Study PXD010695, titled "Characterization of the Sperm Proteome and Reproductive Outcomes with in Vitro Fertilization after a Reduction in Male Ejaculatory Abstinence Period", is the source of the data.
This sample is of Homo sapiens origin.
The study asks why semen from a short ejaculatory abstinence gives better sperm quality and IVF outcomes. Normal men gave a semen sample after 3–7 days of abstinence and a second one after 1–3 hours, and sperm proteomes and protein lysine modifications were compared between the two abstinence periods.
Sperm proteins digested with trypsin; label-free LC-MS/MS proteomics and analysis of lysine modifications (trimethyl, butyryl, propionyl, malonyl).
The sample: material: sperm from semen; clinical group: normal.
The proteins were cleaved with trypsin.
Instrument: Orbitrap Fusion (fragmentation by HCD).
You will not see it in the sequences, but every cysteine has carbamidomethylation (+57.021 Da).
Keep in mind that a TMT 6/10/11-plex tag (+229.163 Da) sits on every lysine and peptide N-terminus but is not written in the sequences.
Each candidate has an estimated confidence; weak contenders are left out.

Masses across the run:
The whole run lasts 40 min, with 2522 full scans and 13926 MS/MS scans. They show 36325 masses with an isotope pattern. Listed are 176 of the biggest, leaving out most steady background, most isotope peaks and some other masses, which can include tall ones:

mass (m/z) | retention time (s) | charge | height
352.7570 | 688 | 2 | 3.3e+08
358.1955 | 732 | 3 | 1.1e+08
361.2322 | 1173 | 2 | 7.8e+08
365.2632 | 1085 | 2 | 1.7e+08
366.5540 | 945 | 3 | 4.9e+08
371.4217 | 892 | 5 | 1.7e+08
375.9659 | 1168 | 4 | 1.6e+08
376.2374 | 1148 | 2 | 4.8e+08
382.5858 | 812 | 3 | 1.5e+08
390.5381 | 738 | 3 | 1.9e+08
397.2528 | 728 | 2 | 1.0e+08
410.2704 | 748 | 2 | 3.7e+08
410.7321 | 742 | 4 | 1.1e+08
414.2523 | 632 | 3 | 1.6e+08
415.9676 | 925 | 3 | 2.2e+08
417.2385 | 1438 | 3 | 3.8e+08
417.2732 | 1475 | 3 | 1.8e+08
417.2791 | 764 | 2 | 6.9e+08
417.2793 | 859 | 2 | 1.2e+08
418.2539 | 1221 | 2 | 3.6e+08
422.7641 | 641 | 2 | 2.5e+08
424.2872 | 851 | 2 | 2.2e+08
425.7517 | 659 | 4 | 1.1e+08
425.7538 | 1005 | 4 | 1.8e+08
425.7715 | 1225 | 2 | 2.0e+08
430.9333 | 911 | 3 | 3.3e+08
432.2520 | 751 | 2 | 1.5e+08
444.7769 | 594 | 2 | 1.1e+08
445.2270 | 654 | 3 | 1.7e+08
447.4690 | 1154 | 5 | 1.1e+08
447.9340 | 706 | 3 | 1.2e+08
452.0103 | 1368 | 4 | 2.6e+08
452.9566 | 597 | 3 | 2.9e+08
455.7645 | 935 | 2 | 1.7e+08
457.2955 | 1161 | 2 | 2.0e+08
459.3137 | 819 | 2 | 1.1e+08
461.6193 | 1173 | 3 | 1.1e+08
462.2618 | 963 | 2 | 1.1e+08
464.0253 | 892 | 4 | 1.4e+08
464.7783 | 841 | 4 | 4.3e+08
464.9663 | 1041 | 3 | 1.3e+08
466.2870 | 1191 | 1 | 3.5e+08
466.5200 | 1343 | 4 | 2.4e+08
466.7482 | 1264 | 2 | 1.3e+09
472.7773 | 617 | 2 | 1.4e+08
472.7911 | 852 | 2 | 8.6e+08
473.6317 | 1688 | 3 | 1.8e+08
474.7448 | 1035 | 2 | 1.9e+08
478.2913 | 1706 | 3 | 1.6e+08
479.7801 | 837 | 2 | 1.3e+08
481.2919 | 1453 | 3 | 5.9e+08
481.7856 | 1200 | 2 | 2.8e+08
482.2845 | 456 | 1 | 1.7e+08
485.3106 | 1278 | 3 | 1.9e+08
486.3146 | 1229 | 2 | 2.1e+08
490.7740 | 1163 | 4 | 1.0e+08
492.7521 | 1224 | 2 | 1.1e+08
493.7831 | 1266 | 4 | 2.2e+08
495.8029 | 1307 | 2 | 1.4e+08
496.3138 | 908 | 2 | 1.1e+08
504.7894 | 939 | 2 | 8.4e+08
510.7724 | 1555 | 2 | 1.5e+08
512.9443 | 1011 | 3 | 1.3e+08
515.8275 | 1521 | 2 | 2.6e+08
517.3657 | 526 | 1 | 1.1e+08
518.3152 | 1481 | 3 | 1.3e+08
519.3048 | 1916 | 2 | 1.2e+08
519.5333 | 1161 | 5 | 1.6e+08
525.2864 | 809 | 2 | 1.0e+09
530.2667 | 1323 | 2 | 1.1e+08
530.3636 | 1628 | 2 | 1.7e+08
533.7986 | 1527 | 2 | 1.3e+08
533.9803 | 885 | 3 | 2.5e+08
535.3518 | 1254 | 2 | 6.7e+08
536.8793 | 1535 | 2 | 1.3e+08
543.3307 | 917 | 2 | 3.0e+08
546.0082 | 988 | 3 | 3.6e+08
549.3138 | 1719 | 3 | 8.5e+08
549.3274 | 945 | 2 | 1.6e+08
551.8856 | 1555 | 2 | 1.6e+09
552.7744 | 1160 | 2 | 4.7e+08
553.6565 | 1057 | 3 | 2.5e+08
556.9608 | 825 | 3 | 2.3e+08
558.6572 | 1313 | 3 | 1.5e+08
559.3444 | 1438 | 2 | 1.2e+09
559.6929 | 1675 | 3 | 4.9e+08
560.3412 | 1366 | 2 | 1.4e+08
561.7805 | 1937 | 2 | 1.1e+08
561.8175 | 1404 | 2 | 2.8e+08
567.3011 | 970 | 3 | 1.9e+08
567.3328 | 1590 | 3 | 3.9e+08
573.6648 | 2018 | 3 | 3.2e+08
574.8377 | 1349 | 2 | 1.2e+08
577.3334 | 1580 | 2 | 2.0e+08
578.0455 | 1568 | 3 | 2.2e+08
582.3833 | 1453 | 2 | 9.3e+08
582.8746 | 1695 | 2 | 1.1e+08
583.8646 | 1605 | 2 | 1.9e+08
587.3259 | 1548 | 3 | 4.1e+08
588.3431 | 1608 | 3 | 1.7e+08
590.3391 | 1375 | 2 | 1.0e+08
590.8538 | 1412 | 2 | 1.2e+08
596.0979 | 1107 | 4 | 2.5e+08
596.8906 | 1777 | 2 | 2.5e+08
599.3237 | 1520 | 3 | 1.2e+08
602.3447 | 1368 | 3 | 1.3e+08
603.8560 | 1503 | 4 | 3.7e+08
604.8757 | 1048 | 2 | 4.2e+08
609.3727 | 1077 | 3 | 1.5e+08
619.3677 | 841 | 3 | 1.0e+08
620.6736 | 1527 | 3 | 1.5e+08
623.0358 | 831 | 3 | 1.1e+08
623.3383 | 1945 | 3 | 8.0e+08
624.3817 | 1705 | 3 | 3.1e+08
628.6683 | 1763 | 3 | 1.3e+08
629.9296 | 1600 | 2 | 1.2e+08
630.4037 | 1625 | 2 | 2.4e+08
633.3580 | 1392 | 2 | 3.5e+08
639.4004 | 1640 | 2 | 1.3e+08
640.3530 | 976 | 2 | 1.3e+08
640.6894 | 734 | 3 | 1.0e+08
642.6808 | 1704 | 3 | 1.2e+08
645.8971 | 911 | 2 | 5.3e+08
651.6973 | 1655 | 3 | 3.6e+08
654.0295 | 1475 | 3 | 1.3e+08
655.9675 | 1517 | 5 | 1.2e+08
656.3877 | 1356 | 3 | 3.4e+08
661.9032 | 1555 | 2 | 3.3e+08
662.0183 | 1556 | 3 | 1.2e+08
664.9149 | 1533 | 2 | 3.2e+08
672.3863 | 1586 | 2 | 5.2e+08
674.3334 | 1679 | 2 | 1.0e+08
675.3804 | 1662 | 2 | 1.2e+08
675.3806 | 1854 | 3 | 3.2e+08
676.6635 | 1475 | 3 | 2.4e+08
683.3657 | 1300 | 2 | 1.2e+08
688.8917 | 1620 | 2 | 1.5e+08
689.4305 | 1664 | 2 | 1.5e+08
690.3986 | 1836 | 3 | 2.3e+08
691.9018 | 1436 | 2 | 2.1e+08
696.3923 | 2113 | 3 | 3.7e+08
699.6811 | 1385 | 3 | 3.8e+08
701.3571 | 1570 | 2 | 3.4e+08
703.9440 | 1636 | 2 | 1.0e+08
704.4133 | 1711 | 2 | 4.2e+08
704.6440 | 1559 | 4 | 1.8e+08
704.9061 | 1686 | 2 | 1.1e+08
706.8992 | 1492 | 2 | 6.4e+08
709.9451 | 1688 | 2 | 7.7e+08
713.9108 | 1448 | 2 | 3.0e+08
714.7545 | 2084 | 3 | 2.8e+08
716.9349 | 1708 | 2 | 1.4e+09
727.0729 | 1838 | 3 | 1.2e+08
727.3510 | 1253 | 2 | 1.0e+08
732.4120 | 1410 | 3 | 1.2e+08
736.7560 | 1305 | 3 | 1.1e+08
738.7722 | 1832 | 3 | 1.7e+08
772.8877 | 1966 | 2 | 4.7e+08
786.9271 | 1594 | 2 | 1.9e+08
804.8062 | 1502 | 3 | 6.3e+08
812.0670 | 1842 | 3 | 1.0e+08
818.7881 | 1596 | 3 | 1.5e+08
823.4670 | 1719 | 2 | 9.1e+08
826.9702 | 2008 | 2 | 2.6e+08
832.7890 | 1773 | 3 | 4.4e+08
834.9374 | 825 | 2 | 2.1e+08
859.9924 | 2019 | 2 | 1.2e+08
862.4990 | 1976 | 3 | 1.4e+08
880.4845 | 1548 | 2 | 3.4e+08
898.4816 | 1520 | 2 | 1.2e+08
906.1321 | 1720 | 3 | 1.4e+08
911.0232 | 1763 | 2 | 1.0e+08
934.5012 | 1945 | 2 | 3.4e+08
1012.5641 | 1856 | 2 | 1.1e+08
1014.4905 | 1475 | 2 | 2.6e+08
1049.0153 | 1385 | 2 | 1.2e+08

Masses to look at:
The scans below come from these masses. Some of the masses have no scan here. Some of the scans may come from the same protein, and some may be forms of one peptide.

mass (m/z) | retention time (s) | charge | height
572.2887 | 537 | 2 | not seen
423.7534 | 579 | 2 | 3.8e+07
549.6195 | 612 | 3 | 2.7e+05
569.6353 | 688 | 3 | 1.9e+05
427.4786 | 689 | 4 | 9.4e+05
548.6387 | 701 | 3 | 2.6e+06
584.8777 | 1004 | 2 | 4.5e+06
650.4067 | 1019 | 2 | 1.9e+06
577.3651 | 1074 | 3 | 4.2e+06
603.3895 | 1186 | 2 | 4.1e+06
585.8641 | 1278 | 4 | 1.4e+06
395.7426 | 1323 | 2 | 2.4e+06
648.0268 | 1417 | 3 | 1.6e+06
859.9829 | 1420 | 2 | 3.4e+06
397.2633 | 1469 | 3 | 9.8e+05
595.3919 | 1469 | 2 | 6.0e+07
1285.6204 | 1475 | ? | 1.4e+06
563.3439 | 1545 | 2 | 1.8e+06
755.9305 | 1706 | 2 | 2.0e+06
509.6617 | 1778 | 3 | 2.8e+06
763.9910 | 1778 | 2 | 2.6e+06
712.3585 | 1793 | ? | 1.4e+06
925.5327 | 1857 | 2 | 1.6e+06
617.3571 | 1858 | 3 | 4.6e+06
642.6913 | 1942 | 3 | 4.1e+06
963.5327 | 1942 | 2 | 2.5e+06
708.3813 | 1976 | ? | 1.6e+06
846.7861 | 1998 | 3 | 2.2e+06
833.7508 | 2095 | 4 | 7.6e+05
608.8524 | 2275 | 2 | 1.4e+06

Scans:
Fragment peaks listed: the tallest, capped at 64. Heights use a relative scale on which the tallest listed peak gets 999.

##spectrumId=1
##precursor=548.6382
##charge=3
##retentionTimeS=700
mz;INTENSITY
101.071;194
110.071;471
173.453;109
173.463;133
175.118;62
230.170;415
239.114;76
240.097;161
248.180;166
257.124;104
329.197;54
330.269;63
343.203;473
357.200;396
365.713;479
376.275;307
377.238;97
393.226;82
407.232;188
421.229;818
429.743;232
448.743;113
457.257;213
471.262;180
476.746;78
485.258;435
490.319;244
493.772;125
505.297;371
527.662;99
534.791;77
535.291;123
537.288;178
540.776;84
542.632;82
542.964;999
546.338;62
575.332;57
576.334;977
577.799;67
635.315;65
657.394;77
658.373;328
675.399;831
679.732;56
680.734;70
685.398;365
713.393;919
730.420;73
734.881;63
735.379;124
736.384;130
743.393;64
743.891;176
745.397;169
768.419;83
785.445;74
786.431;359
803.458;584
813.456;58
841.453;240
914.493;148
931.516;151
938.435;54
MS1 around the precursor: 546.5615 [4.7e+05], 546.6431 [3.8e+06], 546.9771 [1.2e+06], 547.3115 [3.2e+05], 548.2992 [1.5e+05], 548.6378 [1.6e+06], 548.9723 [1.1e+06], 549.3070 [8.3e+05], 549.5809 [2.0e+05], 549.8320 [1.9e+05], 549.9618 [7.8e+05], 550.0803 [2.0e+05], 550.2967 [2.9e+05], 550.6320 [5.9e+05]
Best match: FQAHQQQGNK
Match confidence: very high, 99%
From: Guanine nucleotide-exchange factor SEC12 (PREB, Q9HCU5)
Annotated peaks:
mz,ion
101.071,Q immonium
110.071,H immonium
230.170,intact tag
257.124,internal QQ
357.200,b4++
376.275,y1
377.238,b1
421.229,b5++
476.746,b6-NH3++
485.258,b6++
490.319,y2
505.297,b2
534.791,y7++
540.776,b7-NH3++
542.632,p-H2O+++
542.964,p-NH3+++
576.334,b3
577.799,b8++
658.373,y4-NH3
675.399,y4
685.398,a4
713.393,b4
786.431,y5-NH3
803.458,y5
813.456,a5
841.453,b5
914.493,y6-NH3
931.516,y6

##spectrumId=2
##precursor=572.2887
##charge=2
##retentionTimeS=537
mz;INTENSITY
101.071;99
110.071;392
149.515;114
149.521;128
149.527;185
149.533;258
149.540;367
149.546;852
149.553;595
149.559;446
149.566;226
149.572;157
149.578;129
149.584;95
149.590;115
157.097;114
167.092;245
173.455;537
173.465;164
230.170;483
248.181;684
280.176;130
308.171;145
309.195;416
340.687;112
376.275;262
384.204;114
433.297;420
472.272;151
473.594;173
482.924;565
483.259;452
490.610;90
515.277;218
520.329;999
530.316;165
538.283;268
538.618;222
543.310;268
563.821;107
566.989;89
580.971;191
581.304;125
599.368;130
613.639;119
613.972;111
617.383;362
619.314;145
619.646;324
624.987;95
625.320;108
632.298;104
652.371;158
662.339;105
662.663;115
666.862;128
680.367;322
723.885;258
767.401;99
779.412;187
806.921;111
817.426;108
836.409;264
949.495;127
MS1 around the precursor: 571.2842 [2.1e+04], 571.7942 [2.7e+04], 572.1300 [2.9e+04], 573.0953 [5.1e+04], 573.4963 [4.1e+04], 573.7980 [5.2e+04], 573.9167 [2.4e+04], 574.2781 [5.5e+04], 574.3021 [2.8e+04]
Best match: none found

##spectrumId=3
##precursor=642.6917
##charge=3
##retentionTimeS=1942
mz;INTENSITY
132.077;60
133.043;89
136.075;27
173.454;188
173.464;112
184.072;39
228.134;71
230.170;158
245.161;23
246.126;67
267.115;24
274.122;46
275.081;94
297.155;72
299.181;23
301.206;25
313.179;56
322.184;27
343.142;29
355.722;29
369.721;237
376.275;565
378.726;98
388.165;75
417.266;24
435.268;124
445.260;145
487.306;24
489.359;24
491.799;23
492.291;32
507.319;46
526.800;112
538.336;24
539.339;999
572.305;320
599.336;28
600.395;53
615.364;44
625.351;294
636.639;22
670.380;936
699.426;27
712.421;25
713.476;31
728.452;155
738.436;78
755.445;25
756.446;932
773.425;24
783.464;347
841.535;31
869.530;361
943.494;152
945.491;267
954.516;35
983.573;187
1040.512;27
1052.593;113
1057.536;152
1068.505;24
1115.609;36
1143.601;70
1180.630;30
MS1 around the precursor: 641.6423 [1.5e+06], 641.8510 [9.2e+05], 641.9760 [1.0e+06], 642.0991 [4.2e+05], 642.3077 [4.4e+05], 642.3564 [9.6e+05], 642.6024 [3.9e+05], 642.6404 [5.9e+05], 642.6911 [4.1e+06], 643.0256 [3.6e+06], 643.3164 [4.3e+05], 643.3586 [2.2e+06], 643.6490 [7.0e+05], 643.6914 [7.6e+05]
Best match: AGSPTLLNCLMYK
Match confidence: very high, 99%
From: Dolichyl-diphosphooligosaccharide--protein glycosyltransferase subunit STT3B (STT3B, Q8TCJ2)
Annotated peaks:
mz,ion
133.043,C(cam) immonium
136.075,Y immonium
228.134,internal LN
230.170,intact tag
246.126,internal CL-CO
274.122,internal CL
275.081,internal NC
301.206,b1
376.275,y1
388.165,internal LNC
417.266,a3
445.260,b3
539.339,y2
625.351,b5-H2O
670.380,y3
728.452,a6
738.436,b6-H2O
756.446,b6
783.464,y4
841.535,a7
869.530,b7
943.494,y5
983.573,b8
1040.512,y6-NH3
1057.536,y6
1115.609,a9
1143.601,b9
Further peaks fit a co-eluting peptide: GTVLLADNVICPGAPDFLAHVR (4+), giving b3 487.306, b4 600.395, b5 713.476, y8 954.516

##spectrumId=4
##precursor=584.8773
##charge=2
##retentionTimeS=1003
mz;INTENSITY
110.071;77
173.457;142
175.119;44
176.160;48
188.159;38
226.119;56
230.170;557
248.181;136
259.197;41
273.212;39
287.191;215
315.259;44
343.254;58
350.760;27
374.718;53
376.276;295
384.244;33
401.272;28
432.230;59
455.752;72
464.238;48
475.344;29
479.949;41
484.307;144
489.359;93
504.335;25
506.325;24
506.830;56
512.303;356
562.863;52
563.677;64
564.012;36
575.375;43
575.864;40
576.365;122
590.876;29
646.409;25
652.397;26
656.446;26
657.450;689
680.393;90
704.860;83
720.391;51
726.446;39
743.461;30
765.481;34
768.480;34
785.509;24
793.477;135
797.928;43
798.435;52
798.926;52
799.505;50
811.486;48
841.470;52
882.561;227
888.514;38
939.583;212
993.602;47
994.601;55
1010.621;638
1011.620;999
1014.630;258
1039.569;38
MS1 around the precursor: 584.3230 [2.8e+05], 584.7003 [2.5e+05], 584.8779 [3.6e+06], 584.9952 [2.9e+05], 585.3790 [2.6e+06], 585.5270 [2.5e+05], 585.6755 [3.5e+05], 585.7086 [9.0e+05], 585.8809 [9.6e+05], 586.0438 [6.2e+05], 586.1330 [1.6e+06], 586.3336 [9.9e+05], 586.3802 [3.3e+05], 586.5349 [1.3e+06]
Best match: GPQPALK
Match confidence: very high, 98%
From: Protein phosphatase Slingshot homolog 3 (SSH3, Q8TE77)
Annotated peaks:
mz,ion
230.170,intact tag
259.197,a1
287.191,b1
376.276,y1
384.244,b2
484.307,a3
489.359,y2
512.303,b3
576.365,p-NH3++
652.397,a5
657.450,y4
680.393,b5
765.481,a6
768.480,y5-NH3
785.509,y5
793.477,b6
882.561,y6

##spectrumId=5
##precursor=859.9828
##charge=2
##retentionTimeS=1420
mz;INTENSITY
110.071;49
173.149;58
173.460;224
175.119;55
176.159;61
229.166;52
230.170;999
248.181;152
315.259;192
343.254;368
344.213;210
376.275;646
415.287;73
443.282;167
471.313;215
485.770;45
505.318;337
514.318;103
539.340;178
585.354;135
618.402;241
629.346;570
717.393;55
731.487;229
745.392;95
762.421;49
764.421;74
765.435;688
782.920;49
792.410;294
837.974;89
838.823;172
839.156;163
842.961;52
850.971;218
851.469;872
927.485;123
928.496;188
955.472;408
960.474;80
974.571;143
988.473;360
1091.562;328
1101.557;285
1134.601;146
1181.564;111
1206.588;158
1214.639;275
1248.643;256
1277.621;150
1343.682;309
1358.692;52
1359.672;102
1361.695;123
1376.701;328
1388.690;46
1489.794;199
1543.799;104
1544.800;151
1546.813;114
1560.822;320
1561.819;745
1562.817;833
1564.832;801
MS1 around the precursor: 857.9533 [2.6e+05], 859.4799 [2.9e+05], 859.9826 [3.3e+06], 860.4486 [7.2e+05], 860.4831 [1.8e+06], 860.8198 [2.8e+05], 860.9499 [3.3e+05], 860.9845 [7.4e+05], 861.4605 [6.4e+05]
Best match: LQNCNELLEK
Match confidence: very high, 99%
From: Dynein axonemal heavy chain 12 (DNAH12, Q6ZR08)
Annotated peaks:
mz,ion
230.170,intact tag
315.259,a1
343.254,b1
376.275,y1
471.313,b2
505.318,y2
585.354,b3
618.402,y3
717.393,a4
731.487,y4
745.392,b4
850.971,p-H2O++
851.469,p-NH3++
960.474,a6
974.571,y6
988.473,b6
1101.557,b7
1134.601,y7
1214.639,b8
1248.643,y8
1343.682,b9
1358.692,y9-H2O
1359.672,y9-NH3
1376.701,y9
Further peaks fit a co-eluting peptide: NVADYYPEYK (2+), giving b2 443.282, b3 514.318, y2 539.340, b4 629.346, y4 765.435, b5 792.410, y5 928.496, b6 955.472, y6 1091.562, b8 1181.564, y7 1206.588, y8 1277.621

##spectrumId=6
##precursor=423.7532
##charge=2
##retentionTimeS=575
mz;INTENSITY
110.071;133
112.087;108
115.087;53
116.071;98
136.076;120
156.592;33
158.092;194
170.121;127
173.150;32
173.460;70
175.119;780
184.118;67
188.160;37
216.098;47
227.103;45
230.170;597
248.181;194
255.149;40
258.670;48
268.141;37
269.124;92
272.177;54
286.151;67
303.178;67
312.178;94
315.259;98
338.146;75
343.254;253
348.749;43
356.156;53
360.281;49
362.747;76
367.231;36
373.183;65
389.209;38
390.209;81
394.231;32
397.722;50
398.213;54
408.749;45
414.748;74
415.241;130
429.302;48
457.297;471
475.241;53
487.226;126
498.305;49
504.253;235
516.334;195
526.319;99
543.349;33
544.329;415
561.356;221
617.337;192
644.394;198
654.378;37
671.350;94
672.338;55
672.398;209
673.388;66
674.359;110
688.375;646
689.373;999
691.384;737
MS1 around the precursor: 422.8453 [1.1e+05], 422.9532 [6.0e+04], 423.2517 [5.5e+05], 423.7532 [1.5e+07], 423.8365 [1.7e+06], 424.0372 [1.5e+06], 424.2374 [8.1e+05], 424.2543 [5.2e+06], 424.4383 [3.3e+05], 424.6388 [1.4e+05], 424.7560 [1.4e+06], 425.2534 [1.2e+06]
Best match: LGGSAGR
Match confidence: very low, 35%
Close rivals: something unlisted [moderate, 65%]
From: Homeobox protein Hox-D9 (HOXD9, P28356), if the peptide is right
Annotated peaks:
mz,ion
112.087,R-NH3 immonium
158.092,y1-NH3
175.119,y1
216.098,internal GSA
230.170,intact tag
286.151,y3-NH3
303.178,y3
315.259,a1
343.254,b1
373.183,y4-NH3
390.209,y4
414.748,p-H2O++
415.241,p-NH3++
429.302,a3
457.297,b3
487.226,y6-NH3
504.253,y6
516.334,a4
526.319,b4-H2O
544.329,b4
654.378,b6-H2O

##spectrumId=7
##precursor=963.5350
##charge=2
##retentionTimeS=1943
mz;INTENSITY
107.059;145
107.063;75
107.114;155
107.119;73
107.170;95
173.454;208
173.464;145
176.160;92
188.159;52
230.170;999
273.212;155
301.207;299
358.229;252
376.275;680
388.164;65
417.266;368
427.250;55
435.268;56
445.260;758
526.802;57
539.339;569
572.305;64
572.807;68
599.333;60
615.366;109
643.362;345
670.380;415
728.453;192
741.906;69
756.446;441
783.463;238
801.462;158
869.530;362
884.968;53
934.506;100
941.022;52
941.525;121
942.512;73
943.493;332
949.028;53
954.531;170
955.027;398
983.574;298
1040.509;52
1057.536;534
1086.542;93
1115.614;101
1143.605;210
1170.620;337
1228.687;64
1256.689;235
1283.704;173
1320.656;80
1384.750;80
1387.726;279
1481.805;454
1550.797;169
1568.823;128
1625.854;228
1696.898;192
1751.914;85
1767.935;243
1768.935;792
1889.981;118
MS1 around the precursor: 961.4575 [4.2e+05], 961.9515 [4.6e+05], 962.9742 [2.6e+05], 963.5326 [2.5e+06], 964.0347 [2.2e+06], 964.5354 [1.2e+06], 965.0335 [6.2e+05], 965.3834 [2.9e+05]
Same neutral mass as scan 3, at another charge and at about the same time. Shared peaks include that scan's b8, b9, y1, y2, y3, y4, y5 and y6.
Best match: AGSPTLLNCLMYK
Match confidence: very high, 99%
From: Dolichyl-diphosphooligosaccharide--protein glycosyltransferase subunit STT3B (STT3B, Q8TCJ2)
Annotated peaks:
mz,ion
230.170,intact tag
273.212,a1
301.207,b1
358.229,b2
376.275,y1
388.164,internal LNC
417.266,a3
427.250,b3-H2O
445.260,b3
539.339,y2
615.366,a5
643.362,b5
670.380,y3
728.453,a6
756.446,b6
783.463,y4
869.530,b7
943.493,y5
954.531,p-H2O++
955.027,p-NH3++
983.574,b8
1040.509,y6-NH3
1057.536,y6
1115.614,a9
1143.605,b9
1170.620,y7
1228.687,a10
1256.689,b10
1283.704,y8
1384.750,y9
1387.726,b11
1481.805,y10
1550.797,b12
1568.823,y11
1625.854,y12

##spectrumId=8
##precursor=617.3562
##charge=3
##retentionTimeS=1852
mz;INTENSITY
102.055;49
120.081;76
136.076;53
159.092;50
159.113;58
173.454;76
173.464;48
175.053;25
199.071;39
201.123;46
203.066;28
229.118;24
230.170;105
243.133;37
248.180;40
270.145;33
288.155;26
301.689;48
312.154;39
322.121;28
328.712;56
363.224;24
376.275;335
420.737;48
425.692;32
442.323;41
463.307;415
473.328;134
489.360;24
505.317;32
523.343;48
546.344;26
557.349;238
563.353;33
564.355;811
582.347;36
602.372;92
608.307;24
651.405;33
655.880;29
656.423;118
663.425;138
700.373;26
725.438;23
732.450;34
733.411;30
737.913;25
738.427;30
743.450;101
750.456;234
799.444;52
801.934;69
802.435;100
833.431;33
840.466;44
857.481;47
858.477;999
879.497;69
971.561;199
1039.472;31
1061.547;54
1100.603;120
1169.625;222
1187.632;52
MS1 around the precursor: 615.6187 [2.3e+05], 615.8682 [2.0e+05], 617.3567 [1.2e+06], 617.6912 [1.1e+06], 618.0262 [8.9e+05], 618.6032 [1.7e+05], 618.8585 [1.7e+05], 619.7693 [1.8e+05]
Best match: VLDVSDLESVTSK
Match confidence: very high, 99%
From: Protein phosphatase Slingshot homolog 3 (SSH3, Q8TE77)
Annotated peaks:
mz,ion
102.055,E immonium
201.123,internal VT
203.066,internal SD
229.118,internal LD
230.170,intact tag
243.133,internal LE
270.145,internal SVT-H2O
288.155,internal SVT
376.275,y1
442.323,b2
463.307,y2
546.344,y3-H2O
557.349,b3
564.355,y3
656.423,b4
663.425,y4
725.438,b5-H2O
732.450,y5-H2O
743.450,b5
750.456,y5
840.466,b6-H2O
858.477,b6
879.497,y6
971.561,b7
1100.603,b8
1169.625,b9-H2O
1187.632,b9

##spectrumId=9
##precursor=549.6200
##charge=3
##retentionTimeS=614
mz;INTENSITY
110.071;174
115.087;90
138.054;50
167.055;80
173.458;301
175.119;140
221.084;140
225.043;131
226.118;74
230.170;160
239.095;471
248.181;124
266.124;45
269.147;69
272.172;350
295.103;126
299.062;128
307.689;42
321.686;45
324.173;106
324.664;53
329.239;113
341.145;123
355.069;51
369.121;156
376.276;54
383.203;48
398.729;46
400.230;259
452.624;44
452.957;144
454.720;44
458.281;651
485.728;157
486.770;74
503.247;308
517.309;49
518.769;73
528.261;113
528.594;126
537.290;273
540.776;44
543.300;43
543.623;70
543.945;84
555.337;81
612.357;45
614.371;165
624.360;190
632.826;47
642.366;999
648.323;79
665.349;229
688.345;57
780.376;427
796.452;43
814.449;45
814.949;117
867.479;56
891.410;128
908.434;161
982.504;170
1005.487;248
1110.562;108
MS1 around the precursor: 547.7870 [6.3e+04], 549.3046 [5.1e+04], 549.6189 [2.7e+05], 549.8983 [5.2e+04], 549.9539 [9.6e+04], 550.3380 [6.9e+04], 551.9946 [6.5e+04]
Best match: VEPSPQDQHQPR
Match confidence: very high, 99%
From: Cytosolic phospholipase A2 delta (PLA2G4D, Q86XP0)
Annotated peaks:
mz,ion
110.071,H immonium
175.119,y1
226.118,internal PQ
230.170,intact tag
266.124,internal QH
269.147,y4++
272.172,y2
324.664,y5-NH3++
329.239,b1
341.145,internal PQD
383.203,y3-NH3
400.230,y3
454.720,y7++
458.281,b2
503.247,y8++
537.290,y4
543.945,p-NH3+++
555.337,b3
614.371,a4
624.360,b4-H2O
642.366,b4
648.323,y5-NH3
665.349,y5
688.345,b10++
780.376,y6
867.479,b6
891.410,y7-NH3
908.434,y7
982.504,b7
1005.487,y8
1110.562,b8

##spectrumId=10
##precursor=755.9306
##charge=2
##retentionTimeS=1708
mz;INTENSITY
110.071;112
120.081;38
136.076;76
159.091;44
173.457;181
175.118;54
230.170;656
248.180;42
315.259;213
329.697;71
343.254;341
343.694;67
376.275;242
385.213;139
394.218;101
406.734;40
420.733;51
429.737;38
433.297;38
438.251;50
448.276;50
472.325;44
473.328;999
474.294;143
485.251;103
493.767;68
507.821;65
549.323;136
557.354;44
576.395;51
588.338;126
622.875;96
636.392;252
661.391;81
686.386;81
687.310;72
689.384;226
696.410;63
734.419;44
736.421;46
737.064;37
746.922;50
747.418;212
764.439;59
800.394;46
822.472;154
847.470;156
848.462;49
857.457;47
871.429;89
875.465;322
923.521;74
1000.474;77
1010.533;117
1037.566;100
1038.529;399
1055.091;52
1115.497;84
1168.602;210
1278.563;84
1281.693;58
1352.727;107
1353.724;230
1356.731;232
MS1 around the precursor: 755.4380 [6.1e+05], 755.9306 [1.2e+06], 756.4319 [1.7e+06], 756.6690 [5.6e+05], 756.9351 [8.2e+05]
Best match: IMNTWYPK
Match confidence: very high, 99%
From: Dynein axonemal heavy chain 12 (DNAH12, Q6ZR08)
Annotated peaks:
mz,ion
136.076,Y immonium
159.091,W immonium
230.170,intact tag
315.259,a1
343.254,b1
376.275,y1
473.328,y2
474.294,b2
588.338,b3
636.392,y3
661.391,a4
689.384,b4
746.922,p-H2O++
747.418,p-NH3++
822.472,y4
847.470,a5
857.457,b5-H2O
875.465,b5
923.521,y5
1010.533,a6
1037.566,y6
1038.529,b6
1168.602,y7

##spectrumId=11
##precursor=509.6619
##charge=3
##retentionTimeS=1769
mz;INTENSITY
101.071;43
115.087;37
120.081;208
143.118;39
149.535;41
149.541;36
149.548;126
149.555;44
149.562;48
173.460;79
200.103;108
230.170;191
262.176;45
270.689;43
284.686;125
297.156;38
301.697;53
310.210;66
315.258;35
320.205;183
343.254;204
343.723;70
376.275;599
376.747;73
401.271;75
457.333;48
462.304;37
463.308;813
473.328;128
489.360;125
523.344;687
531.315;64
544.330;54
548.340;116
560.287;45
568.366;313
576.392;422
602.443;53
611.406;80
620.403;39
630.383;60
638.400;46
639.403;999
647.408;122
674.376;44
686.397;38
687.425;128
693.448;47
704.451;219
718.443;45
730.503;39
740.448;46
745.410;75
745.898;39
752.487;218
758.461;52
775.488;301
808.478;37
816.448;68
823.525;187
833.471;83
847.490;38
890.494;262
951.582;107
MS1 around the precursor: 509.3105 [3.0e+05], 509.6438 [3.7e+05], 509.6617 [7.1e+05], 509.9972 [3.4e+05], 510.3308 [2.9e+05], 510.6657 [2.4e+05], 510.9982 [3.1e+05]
Best match: IPQAIAQLSK
Match confidence: very high, 99%
From: NADH dehydrogenase [ubiquinone] 1 alpha subcomplex subunit 9, mitochondrial (NDUFA9, Q16795)
Annotated peaks:
mz,ion
101.071,Q immonium
200.103,internal QA
230.170,intact tag
297.156,internal PQA
315.258,a1
343.254,b1
343.723,y4-H2O++
376.275,y1
463.308,y2
568.366,b3
576.392,y3
611.406,a4
639.403,b4
687.425,y4-NH3
704.451,y4
752.487,b5
758.461,y5-NH3
775.488,y5
823.525,b6
951.582,b7

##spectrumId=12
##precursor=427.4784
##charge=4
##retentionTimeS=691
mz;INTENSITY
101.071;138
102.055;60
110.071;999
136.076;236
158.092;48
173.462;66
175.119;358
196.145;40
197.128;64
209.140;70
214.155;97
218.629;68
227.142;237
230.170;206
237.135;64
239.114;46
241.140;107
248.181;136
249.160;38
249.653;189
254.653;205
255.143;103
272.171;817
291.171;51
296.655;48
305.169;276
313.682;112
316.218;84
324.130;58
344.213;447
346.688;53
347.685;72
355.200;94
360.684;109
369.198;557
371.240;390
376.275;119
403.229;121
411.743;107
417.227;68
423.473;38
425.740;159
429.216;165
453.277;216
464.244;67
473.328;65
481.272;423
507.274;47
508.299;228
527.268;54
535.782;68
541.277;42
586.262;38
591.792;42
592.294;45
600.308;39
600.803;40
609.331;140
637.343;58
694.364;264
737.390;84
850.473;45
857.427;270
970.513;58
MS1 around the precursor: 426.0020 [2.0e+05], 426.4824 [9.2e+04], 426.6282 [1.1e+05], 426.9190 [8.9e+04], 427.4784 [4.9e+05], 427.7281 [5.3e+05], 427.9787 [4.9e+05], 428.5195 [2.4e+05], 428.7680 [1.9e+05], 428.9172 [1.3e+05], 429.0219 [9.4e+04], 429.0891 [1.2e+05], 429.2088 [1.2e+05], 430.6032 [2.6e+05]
Best match: NHQQIYGEHVPR
Match confidence: very high, 99%
From: Sperm-associated antigen 17 (SPAG17, Q6Q759)
Annotated peaks:
mz,ion
101.071,Q immonium
102.055,E immonium
110.071,H immonium
136.076,Y immonium
158.092,y1-NH3
175.119,y1
197.128,internal VP
209.140,internal HV-CO
230.170,intact tag
237.135,internal HV
241.140,b2++
254.653,y4++
255.143,y2-NH3
272.171,y2
296.655,b3-NH3++
305.169,b3++
316.218,a1
324.130,internal GEH
344.213,b1
347.685,y6++
360.684,b4-NH3++
369.198,b4++
371.240,y3
417.227,b5-NH3++
425.740,b5++
429.216,y7++
453.277,a2
464.244,b2-NH3
481.272,b2
507.274,b6++
508.299,y4
527.268,b7-NH3++
535.782,b7++
541.277,y9-NH3++
591.792,b8-NH3++
592.294,b8-NH3++ 13C
600.308,b8++
609.331,b3
637.343,y5
694.364,y6
737.390,b4
850.473,b5
857.427,y7
970.513,y8

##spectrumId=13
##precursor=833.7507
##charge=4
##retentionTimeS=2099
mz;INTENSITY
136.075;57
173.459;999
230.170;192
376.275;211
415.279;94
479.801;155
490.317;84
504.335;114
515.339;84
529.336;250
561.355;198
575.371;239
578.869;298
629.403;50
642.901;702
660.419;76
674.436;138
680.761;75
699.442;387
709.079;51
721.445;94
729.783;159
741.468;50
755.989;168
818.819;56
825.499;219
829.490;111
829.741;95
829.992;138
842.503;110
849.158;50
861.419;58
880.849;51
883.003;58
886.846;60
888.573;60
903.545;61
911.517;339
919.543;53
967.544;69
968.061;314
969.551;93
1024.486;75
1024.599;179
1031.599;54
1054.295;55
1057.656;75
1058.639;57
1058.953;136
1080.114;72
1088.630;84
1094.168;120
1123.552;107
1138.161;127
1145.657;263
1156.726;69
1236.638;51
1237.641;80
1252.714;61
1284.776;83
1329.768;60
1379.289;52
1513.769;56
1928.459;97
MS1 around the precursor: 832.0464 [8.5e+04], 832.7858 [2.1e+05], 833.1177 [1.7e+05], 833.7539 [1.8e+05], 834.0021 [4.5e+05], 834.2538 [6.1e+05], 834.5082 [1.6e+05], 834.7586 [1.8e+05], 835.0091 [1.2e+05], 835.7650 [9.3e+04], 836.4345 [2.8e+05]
Best match: KLEEVVQILGDKFPCTLVAQK
Match confidence: very high, 99%
From: Inosine triphosphate pyrophosphatase (ITPA, Q9BY32)
Annotated peaks:
mz,ion
230.170,intact tag
376.275,y1
415.279,b3++
479.801,b4++
504.335,y2
529.336,b5++
575.371,y3
578.869,b6++
642.901,b7++
674.436,y4
680.761,b12+++
699.442,b8++
729.783,b13+++
755.989,b9++
825.499,y10++
829.490,p-NH3++++
829.741,p-NH3++++ 13C
829.992,p-NH3++++ 13C2
849.158,b16+++
883.003,y11++
886.846,b17+++
888.573,y6
911.517,y12++
968.061,y13++
1024.599,y14++
1057.656,b5
1080.114,y15-NH3++
1088.630,y15++
1094.168,b13++
1138.161,y16++
1145.657,y8
1156.726,b6
1284.776,b7
1329.768,b17++
1379.289,b18++
Further peaks fit a co-eluting peptide: QGGSQSSYVLQTEELVANK (3+), giving y2 490.317, y3 561.355, y4 660.419, b7 861.419, b8 1024.486, b9 1123.552, b10 1236.638

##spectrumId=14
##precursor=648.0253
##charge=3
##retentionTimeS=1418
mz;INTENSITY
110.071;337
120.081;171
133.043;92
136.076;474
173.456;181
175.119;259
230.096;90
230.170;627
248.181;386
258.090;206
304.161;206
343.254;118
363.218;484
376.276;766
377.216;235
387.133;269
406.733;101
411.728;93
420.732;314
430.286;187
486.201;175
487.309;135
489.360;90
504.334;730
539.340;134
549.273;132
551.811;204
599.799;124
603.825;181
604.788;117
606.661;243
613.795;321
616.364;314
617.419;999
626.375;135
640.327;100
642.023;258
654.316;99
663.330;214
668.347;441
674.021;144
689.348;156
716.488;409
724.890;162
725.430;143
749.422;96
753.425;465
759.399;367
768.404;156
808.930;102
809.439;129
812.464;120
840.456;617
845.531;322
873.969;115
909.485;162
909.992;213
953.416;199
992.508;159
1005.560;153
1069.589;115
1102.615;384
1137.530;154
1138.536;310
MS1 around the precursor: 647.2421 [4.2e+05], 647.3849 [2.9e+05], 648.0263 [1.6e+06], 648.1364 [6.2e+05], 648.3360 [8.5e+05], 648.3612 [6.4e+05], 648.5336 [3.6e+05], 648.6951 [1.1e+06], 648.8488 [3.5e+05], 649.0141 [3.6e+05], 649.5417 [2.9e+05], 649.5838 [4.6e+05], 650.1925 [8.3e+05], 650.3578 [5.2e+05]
Best match: VTWHSPCEVLQK
Match confidence: very high, 99%
From: Malonyl-CoA decarboxylase, mitochondrial (MLYCD, O95822)
Annotated peaks:
mz,ion
110.071,H immonium
133.043,C(cam) immonium
230.096,internal PC-CO
230.170,intact tag
258.090,internal PC
376.276,y1
377.216,b4++
387.133,internal PCE
411.728,b5-H2O++
420.732,b5++
430.286,b2
486.201,internal PCEV
487.309,y2-NH3
504.334,y2
549.273,b7++
551.811,y7++
604.788,b8-H2O++
613.795,b8++
616.364,b3
617.419,y3
642.023,p-H2O+++
663.330,b9++
716.488,y4
725.430,a4
753.425,b4
812.464,a5
840.456,b5
845.531,y5
1005.560,y6
1102.615,y7

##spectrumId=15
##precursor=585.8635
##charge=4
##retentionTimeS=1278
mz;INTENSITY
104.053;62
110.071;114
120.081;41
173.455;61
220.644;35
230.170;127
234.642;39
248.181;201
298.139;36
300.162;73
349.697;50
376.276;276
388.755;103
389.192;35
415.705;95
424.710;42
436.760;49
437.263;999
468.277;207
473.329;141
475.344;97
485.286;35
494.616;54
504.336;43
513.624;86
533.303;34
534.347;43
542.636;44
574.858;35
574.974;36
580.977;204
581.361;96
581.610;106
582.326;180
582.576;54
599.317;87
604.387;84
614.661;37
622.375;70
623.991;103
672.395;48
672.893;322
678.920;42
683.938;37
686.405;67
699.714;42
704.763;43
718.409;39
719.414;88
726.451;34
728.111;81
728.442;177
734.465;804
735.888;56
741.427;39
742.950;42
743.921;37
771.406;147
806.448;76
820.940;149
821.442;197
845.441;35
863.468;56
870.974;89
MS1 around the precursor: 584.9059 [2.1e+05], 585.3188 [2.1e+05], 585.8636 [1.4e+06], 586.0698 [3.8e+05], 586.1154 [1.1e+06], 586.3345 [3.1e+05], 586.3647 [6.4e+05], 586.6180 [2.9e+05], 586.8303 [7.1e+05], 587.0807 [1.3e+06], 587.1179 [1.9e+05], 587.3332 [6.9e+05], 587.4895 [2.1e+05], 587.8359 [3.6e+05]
Best match: GKNN[Deamidated]TVGLIQLNRPK
Match confidence: high, 90%
Close rivals: GKN[Deamidated]NTVGLIQLNRPK [very low, 10%]
From: Enoyl-CoA hydratase, mitochondrial (ECHS1, P30084)
Annotated peaks, assuming the first:
mz,ion
230.170,intact tag
376.276,y1
437.263,b4++
473.329,y2
581.361,p-H2O++++
581.610,p-NH3++++
622.375,b8++
678.920,b9++
683.938,y10++
726.451,y4-NH3
734.465,y11++
742.950,b10++

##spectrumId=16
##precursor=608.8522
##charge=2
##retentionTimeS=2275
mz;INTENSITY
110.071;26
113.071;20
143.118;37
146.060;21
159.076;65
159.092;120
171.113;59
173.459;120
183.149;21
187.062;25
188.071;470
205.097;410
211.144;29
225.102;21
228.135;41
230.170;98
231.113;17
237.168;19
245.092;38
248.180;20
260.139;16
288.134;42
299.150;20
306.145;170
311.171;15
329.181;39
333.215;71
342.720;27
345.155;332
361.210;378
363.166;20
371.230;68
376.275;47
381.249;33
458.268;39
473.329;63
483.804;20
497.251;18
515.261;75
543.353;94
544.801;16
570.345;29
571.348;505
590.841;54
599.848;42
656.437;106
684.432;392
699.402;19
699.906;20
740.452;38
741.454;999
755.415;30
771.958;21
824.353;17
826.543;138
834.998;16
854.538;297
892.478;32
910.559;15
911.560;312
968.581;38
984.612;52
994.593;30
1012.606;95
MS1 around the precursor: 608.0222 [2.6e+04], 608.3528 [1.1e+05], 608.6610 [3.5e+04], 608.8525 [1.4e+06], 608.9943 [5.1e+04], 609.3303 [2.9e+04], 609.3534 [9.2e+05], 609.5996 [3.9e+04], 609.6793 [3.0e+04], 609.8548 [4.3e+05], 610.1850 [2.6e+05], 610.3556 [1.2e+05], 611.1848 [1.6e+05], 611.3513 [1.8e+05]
Best match: MPLIGLGTW
Match confidence: low, 50%
Close rivals: MPILGLGTW [low, 50%]
From: Aldo-keto reductase family 1 member A1 (AKR1A1, P14550) (or a close relative)
Annotated peaks, assuming the first:
mz,ion
143.118,internal IG-CO
159.076,internal GT
159.092,W immonium
171.113,internal IG
183.149,internal PL-CO
205.097,y1
211.144,internal PL
228.135,internal GLG
230.170,intact tag
288.134,y2-H2O
306.145,y2
329.181,internal GLGT
333.215,a1
345.155,y3-H2O
361.210,b1
363.166,y3
381.249,internal PLIG
458.268,b2
515.261,y5-H2O
543.353,a3
571.348,b3
599.848,p-H2O++
656.437,a4
684.432,b4
741.454,b5
826.543,a6
854.538,b6
911.560,b7
984.612,a8
994.593,b8-H2O
1012.606,b8

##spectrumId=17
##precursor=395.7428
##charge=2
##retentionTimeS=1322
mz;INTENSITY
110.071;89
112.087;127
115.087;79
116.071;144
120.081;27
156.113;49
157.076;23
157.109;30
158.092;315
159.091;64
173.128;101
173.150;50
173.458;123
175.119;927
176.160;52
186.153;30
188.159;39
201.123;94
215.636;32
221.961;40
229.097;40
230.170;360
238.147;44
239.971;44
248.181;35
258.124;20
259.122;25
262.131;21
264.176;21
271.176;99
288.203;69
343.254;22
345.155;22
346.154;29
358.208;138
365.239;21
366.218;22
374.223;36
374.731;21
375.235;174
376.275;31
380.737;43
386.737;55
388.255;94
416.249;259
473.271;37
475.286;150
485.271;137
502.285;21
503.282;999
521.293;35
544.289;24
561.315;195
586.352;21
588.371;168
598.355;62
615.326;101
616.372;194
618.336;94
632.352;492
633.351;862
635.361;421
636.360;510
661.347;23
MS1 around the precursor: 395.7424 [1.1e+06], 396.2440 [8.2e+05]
Best match: no peptide assigned

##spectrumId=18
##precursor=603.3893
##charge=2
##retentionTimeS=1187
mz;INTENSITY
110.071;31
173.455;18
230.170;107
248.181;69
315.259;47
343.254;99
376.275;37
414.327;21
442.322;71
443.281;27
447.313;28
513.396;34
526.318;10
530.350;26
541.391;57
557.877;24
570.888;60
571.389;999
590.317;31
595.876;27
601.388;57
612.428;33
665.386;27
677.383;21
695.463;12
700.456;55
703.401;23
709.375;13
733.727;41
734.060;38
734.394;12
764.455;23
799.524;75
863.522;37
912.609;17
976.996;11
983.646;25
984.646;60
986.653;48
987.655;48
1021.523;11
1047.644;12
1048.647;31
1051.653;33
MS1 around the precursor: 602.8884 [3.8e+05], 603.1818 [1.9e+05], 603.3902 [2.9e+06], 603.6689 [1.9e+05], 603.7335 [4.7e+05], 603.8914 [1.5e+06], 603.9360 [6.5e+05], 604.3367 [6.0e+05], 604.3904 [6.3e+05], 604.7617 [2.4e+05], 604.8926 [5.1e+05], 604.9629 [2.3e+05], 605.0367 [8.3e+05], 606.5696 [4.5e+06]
Best match: IVVAM[Oxidation]AK
Match confidence: very high, 99%
From: Enoyl-CoA hydratase, mitochondrial (ECHS1, P30084)
Annotated peaks:
mz,ion
230.170,intact tag
315.259,a1
343.254,b1
376.275,y1
414.327,a2
442.322,b2
447.313,y2
513.396,a3
530.350,y3-CH4SO
541.391,b3
571.389,p-CH4SO++
601.388,y4-CH4SO
612.428,b4
665.386,y4
695.463,b5-CH4SO
700.456,y5-CH4SO
764.455,y5
799.524,y6-CH4SO
863.522,y6

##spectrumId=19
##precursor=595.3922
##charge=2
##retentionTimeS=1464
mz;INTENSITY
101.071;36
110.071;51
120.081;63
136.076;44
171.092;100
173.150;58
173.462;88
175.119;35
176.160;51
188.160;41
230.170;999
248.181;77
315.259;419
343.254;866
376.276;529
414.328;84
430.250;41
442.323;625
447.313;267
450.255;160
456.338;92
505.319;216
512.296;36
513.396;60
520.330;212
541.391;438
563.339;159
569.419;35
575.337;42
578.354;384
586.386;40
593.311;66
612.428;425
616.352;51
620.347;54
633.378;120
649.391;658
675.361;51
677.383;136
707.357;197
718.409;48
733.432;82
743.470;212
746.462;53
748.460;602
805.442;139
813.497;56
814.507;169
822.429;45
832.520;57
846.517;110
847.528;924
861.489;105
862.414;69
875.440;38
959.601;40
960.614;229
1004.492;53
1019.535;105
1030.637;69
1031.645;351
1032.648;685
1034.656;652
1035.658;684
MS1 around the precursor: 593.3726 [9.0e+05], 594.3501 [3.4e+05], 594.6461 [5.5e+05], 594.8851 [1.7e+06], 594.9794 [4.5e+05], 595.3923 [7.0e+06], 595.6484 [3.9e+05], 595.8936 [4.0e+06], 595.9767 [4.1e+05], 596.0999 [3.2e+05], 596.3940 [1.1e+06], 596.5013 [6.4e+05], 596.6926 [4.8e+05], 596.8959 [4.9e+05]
Relative to scan 18, this peptide measures about 15.99 Da lighter. Shared peaks include scan 18's b1, b2, b3, b4, y1 and y2. Shifted by that mass: that scan's y4 to 649.391, y5 to 748.460, y6 to 847.528.
Best match: IVVAMAK
Match confidence: very high, 99%
From: Enoyl-CoA hydratase, mitochondrial (ECHS1, P30084)
Annotated peaks:
mz,ion
230.170,intact tag
315.259,a1
343.254,b1
376.276,y1
414.328,a2
442.323,b2
447.313,y2
513.396,a3
541.391,b3
578.354,y3
586.386,p-H2O++
612.428,b4
649.391,y4
743.470,b5
748.460,y5
814.507,b6
847.528,y6

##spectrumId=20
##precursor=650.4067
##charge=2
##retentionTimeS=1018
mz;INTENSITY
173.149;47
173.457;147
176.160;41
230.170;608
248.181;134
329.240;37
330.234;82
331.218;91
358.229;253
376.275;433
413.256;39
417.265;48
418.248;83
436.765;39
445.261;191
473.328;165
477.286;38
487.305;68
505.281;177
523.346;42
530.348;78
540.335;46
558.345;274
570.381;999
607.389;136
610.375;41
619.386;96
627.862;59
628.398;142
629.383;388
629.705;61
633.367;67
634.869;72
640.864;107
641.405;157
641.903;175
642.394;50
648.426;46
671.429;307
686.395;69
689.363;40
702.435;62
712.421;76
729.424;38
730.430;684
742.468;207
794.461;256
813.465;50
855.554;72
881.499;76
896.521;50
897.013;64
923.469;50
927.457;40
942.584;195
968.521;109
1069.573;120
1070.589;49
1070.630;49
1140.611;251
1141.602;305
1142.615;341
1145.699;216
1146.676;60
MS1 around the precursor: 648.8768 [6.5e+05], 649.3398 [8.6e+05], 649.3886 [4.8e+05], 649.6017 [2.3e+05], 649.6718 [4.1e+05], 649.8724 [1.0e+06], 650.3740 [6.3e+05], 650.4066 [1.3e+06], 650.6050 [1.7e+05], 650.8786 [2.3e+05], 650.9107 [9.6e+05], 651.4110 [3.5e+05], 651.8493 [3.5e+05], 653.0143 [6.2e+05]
Best match: QSLATPPK
Match confidence: very high, 99%
From: Sperm-associated antigen 17 (SPAG17, Q6Q759)
Annotated peaks:
mz,ion
230.170,intact tag
330.234,a1
358.229,b1
376.275,y1
417.265,a2
445.261,b2
473.328,y2
530.348,a3
540.335,b3-H2O
558.345,b3
570.381,y3
629.383,b4
641.405,p-H2O++
641.903,p-H2O++ 13C
671.429,y4
702.435,a5
712.421,b5-H2O
730.430,b5
742.468,y5
855.554,y6
942.584,y7

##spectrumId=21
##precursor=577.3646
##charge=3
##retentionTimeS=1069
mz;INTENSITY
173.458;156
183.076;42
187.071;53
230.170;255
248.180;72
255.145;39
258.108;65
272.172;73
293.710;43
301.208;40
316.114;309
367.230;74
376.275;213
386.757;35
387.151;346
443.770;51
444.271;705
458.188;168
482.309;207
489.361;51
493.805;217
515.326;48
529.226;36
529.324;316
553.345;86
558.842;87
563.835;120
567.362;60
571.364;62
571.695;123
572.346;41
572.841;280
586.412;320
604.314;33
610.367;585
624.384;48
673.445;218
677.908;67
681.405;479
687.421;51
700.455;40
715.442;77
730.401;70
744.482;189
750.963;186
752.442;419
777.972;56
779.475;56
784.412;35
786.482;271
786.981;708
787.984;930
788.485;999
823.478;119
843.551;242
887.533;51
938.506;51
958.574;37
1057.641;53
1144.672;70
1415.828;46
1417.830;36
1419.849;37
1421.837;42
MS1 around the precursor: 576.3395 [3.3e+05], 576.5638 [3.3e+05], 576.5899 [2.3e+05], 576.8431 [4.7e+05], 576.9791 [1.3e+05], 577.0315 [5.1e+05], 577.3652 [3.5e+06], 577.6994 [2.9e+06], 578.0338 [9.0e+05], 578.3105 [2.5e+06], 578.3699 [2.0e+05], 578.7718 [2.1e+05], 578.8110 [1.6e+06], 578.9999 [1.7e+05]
Best match: ANKDVASPLK
Match confidence: very high, 99%
From: Nucleoporin NUP188 (NUP188, Q5SRE5)
Annotated peaks:
mz,ion
230.170,intact tag
293.710,y3++
301.208,b1
376.275,y1
386.757,b3++
444.271,b4++
489.361,y2
493.805,b5++
529.324,b6++
563.835,b7-H2O++
571.364,p-H2O+++
571.695,p-H2O+++ 13C
572.841,b7++
586.412,y3
673.445,y4
677.908,b9++
715.442,y9++
744.482,y5
843.551,y6
887.533,b4
958.574,y7
1057.641,b6
1144.672,b7

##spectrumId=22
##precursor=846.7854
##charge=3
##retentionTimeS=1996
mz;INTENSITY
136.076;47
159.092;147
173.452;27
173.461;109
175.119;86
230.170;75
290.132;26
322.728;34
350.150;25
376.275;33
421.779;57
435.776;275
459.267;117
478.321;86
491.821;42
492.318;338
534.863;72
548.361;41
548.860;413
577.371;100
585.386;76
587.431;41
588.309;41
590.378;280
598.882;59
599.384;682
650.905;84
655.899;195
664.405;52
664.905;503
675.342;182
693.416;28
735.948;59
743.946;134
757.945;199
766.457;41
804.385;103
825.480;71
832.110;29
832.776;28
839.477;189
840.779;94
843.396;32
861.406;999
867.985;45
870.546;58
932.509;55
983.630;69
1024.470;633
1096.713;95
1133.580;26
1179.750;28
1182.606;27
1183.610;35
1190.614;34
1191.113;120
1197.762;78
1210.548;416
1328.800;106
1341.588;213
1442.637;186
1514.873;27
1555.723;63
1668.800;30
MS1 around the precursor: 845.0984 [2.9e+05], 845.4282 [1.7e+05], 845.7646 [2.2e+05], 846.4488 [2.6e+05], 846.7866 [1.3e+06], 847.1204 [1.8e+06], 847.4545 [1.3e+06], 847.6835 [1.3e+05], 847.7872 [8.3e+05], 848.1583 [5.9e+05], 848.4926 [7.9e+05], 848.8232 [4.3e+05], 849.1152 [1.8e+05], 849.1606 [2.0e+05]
Best match: not identified

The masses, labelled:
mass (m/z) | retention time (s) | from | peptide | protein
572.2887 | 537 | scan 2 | no label | -
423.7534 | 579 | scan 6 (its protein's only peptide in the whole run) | LGGSAGR (only a guess) | HOXD9, if the peptide is right (rests on one peptide)
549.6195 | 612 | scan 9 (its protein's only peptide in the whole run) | VEPSPQDQHQPR | PLA2G4D (rests on one peptide)
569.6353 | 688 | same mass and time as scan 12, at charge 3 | NHQQIYGEHVPR | SPAG17
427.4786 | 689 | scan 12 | NHQQIYGEHVPR | SPAG17
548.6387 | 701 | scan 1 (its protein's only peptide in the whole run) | FQAHQQQGNK | PREB (rests on one peptide)
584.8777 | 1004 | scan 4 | GPQPALK | SSH3
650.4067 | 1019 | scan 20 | QSLATPPK | SPAG17
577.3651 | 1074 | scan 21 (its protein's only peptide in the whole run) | ANKDVASPLK | NUP188 (rests on one peptide)
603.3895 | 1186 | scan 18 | IVVAM[Oxidation]AK | ECHS1
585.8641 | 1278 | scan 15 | GKNN[Deamidated]TVGLIQLNRPK (site uncertain) | ECHS1
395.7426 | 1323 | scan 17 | no label | -
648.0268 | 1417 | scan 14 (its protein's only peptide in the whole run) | VTWHSPCEVLQK | MLYCD (rests on one peptide)
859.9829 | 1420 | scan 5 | LQNCNELLEK | DNAH12
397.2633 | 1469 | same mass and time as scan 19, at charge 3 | IVVAMAK | ECHS1
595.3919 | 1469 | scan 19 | IVVAMAK | ECHS1
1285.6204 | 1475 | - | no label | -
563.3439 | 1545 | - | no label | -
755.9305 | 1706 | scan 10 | IMNTWYPK | DNAH12
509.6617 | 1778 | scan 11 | IPQAIAQLSK | NDUFA9
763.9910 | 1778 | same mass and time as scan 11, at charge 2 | IPQAIAQLSK | NDUFA9
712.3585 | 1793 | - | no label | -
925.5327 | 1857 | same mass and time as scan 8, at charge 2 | VLDVSDLESVTSK | SSH3
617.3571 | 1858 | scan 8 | VLDVSDLESVTSK | SSH3
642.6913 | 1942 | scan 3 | AGSPTLLNCLMYK | STT3B
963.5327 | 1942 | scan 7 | AGSPTLLNCLMYK | STT3B
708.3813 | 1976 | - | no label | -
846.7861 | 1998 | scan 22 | no label | -
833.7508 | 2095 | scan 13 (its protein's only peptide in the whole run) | KLEEVVQILGDKFPCTLVAQK | ITPA (rests on one peptide)
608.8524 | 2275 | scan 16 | MPLIGLGTW (I or L uncertain) | AKR1A1 (or a close relative)

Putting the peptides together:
- Scans 4 and 8: 2 peptides of Protein phosphatase Slingshot homolog 3 (SSH3, Q8TE77). These scans cover residues 282-294 and 592-598 of its 659 residues.
- Scans 5 and 10: 2 peptides of Dynein axonemal heavy chain 12 (DNAH12, Q6ZR08). These scans cover residues 259-266 and 968-977 of its 3092 residues.
- Scans 12 and 20: 2 peptides of Sperm-associated antigen 17 (SPAG17, Q6Q759). These scans cover residues 1630-1641 and 1851-1858 of its 2223 residues.
- Scans 15, 18 and 19: 2 peptides of Enoyl-CoA hydratase, mitochondrial (ECHS1, P30084). These scans cover residues 42-56 and 235-241 of its 290 residues.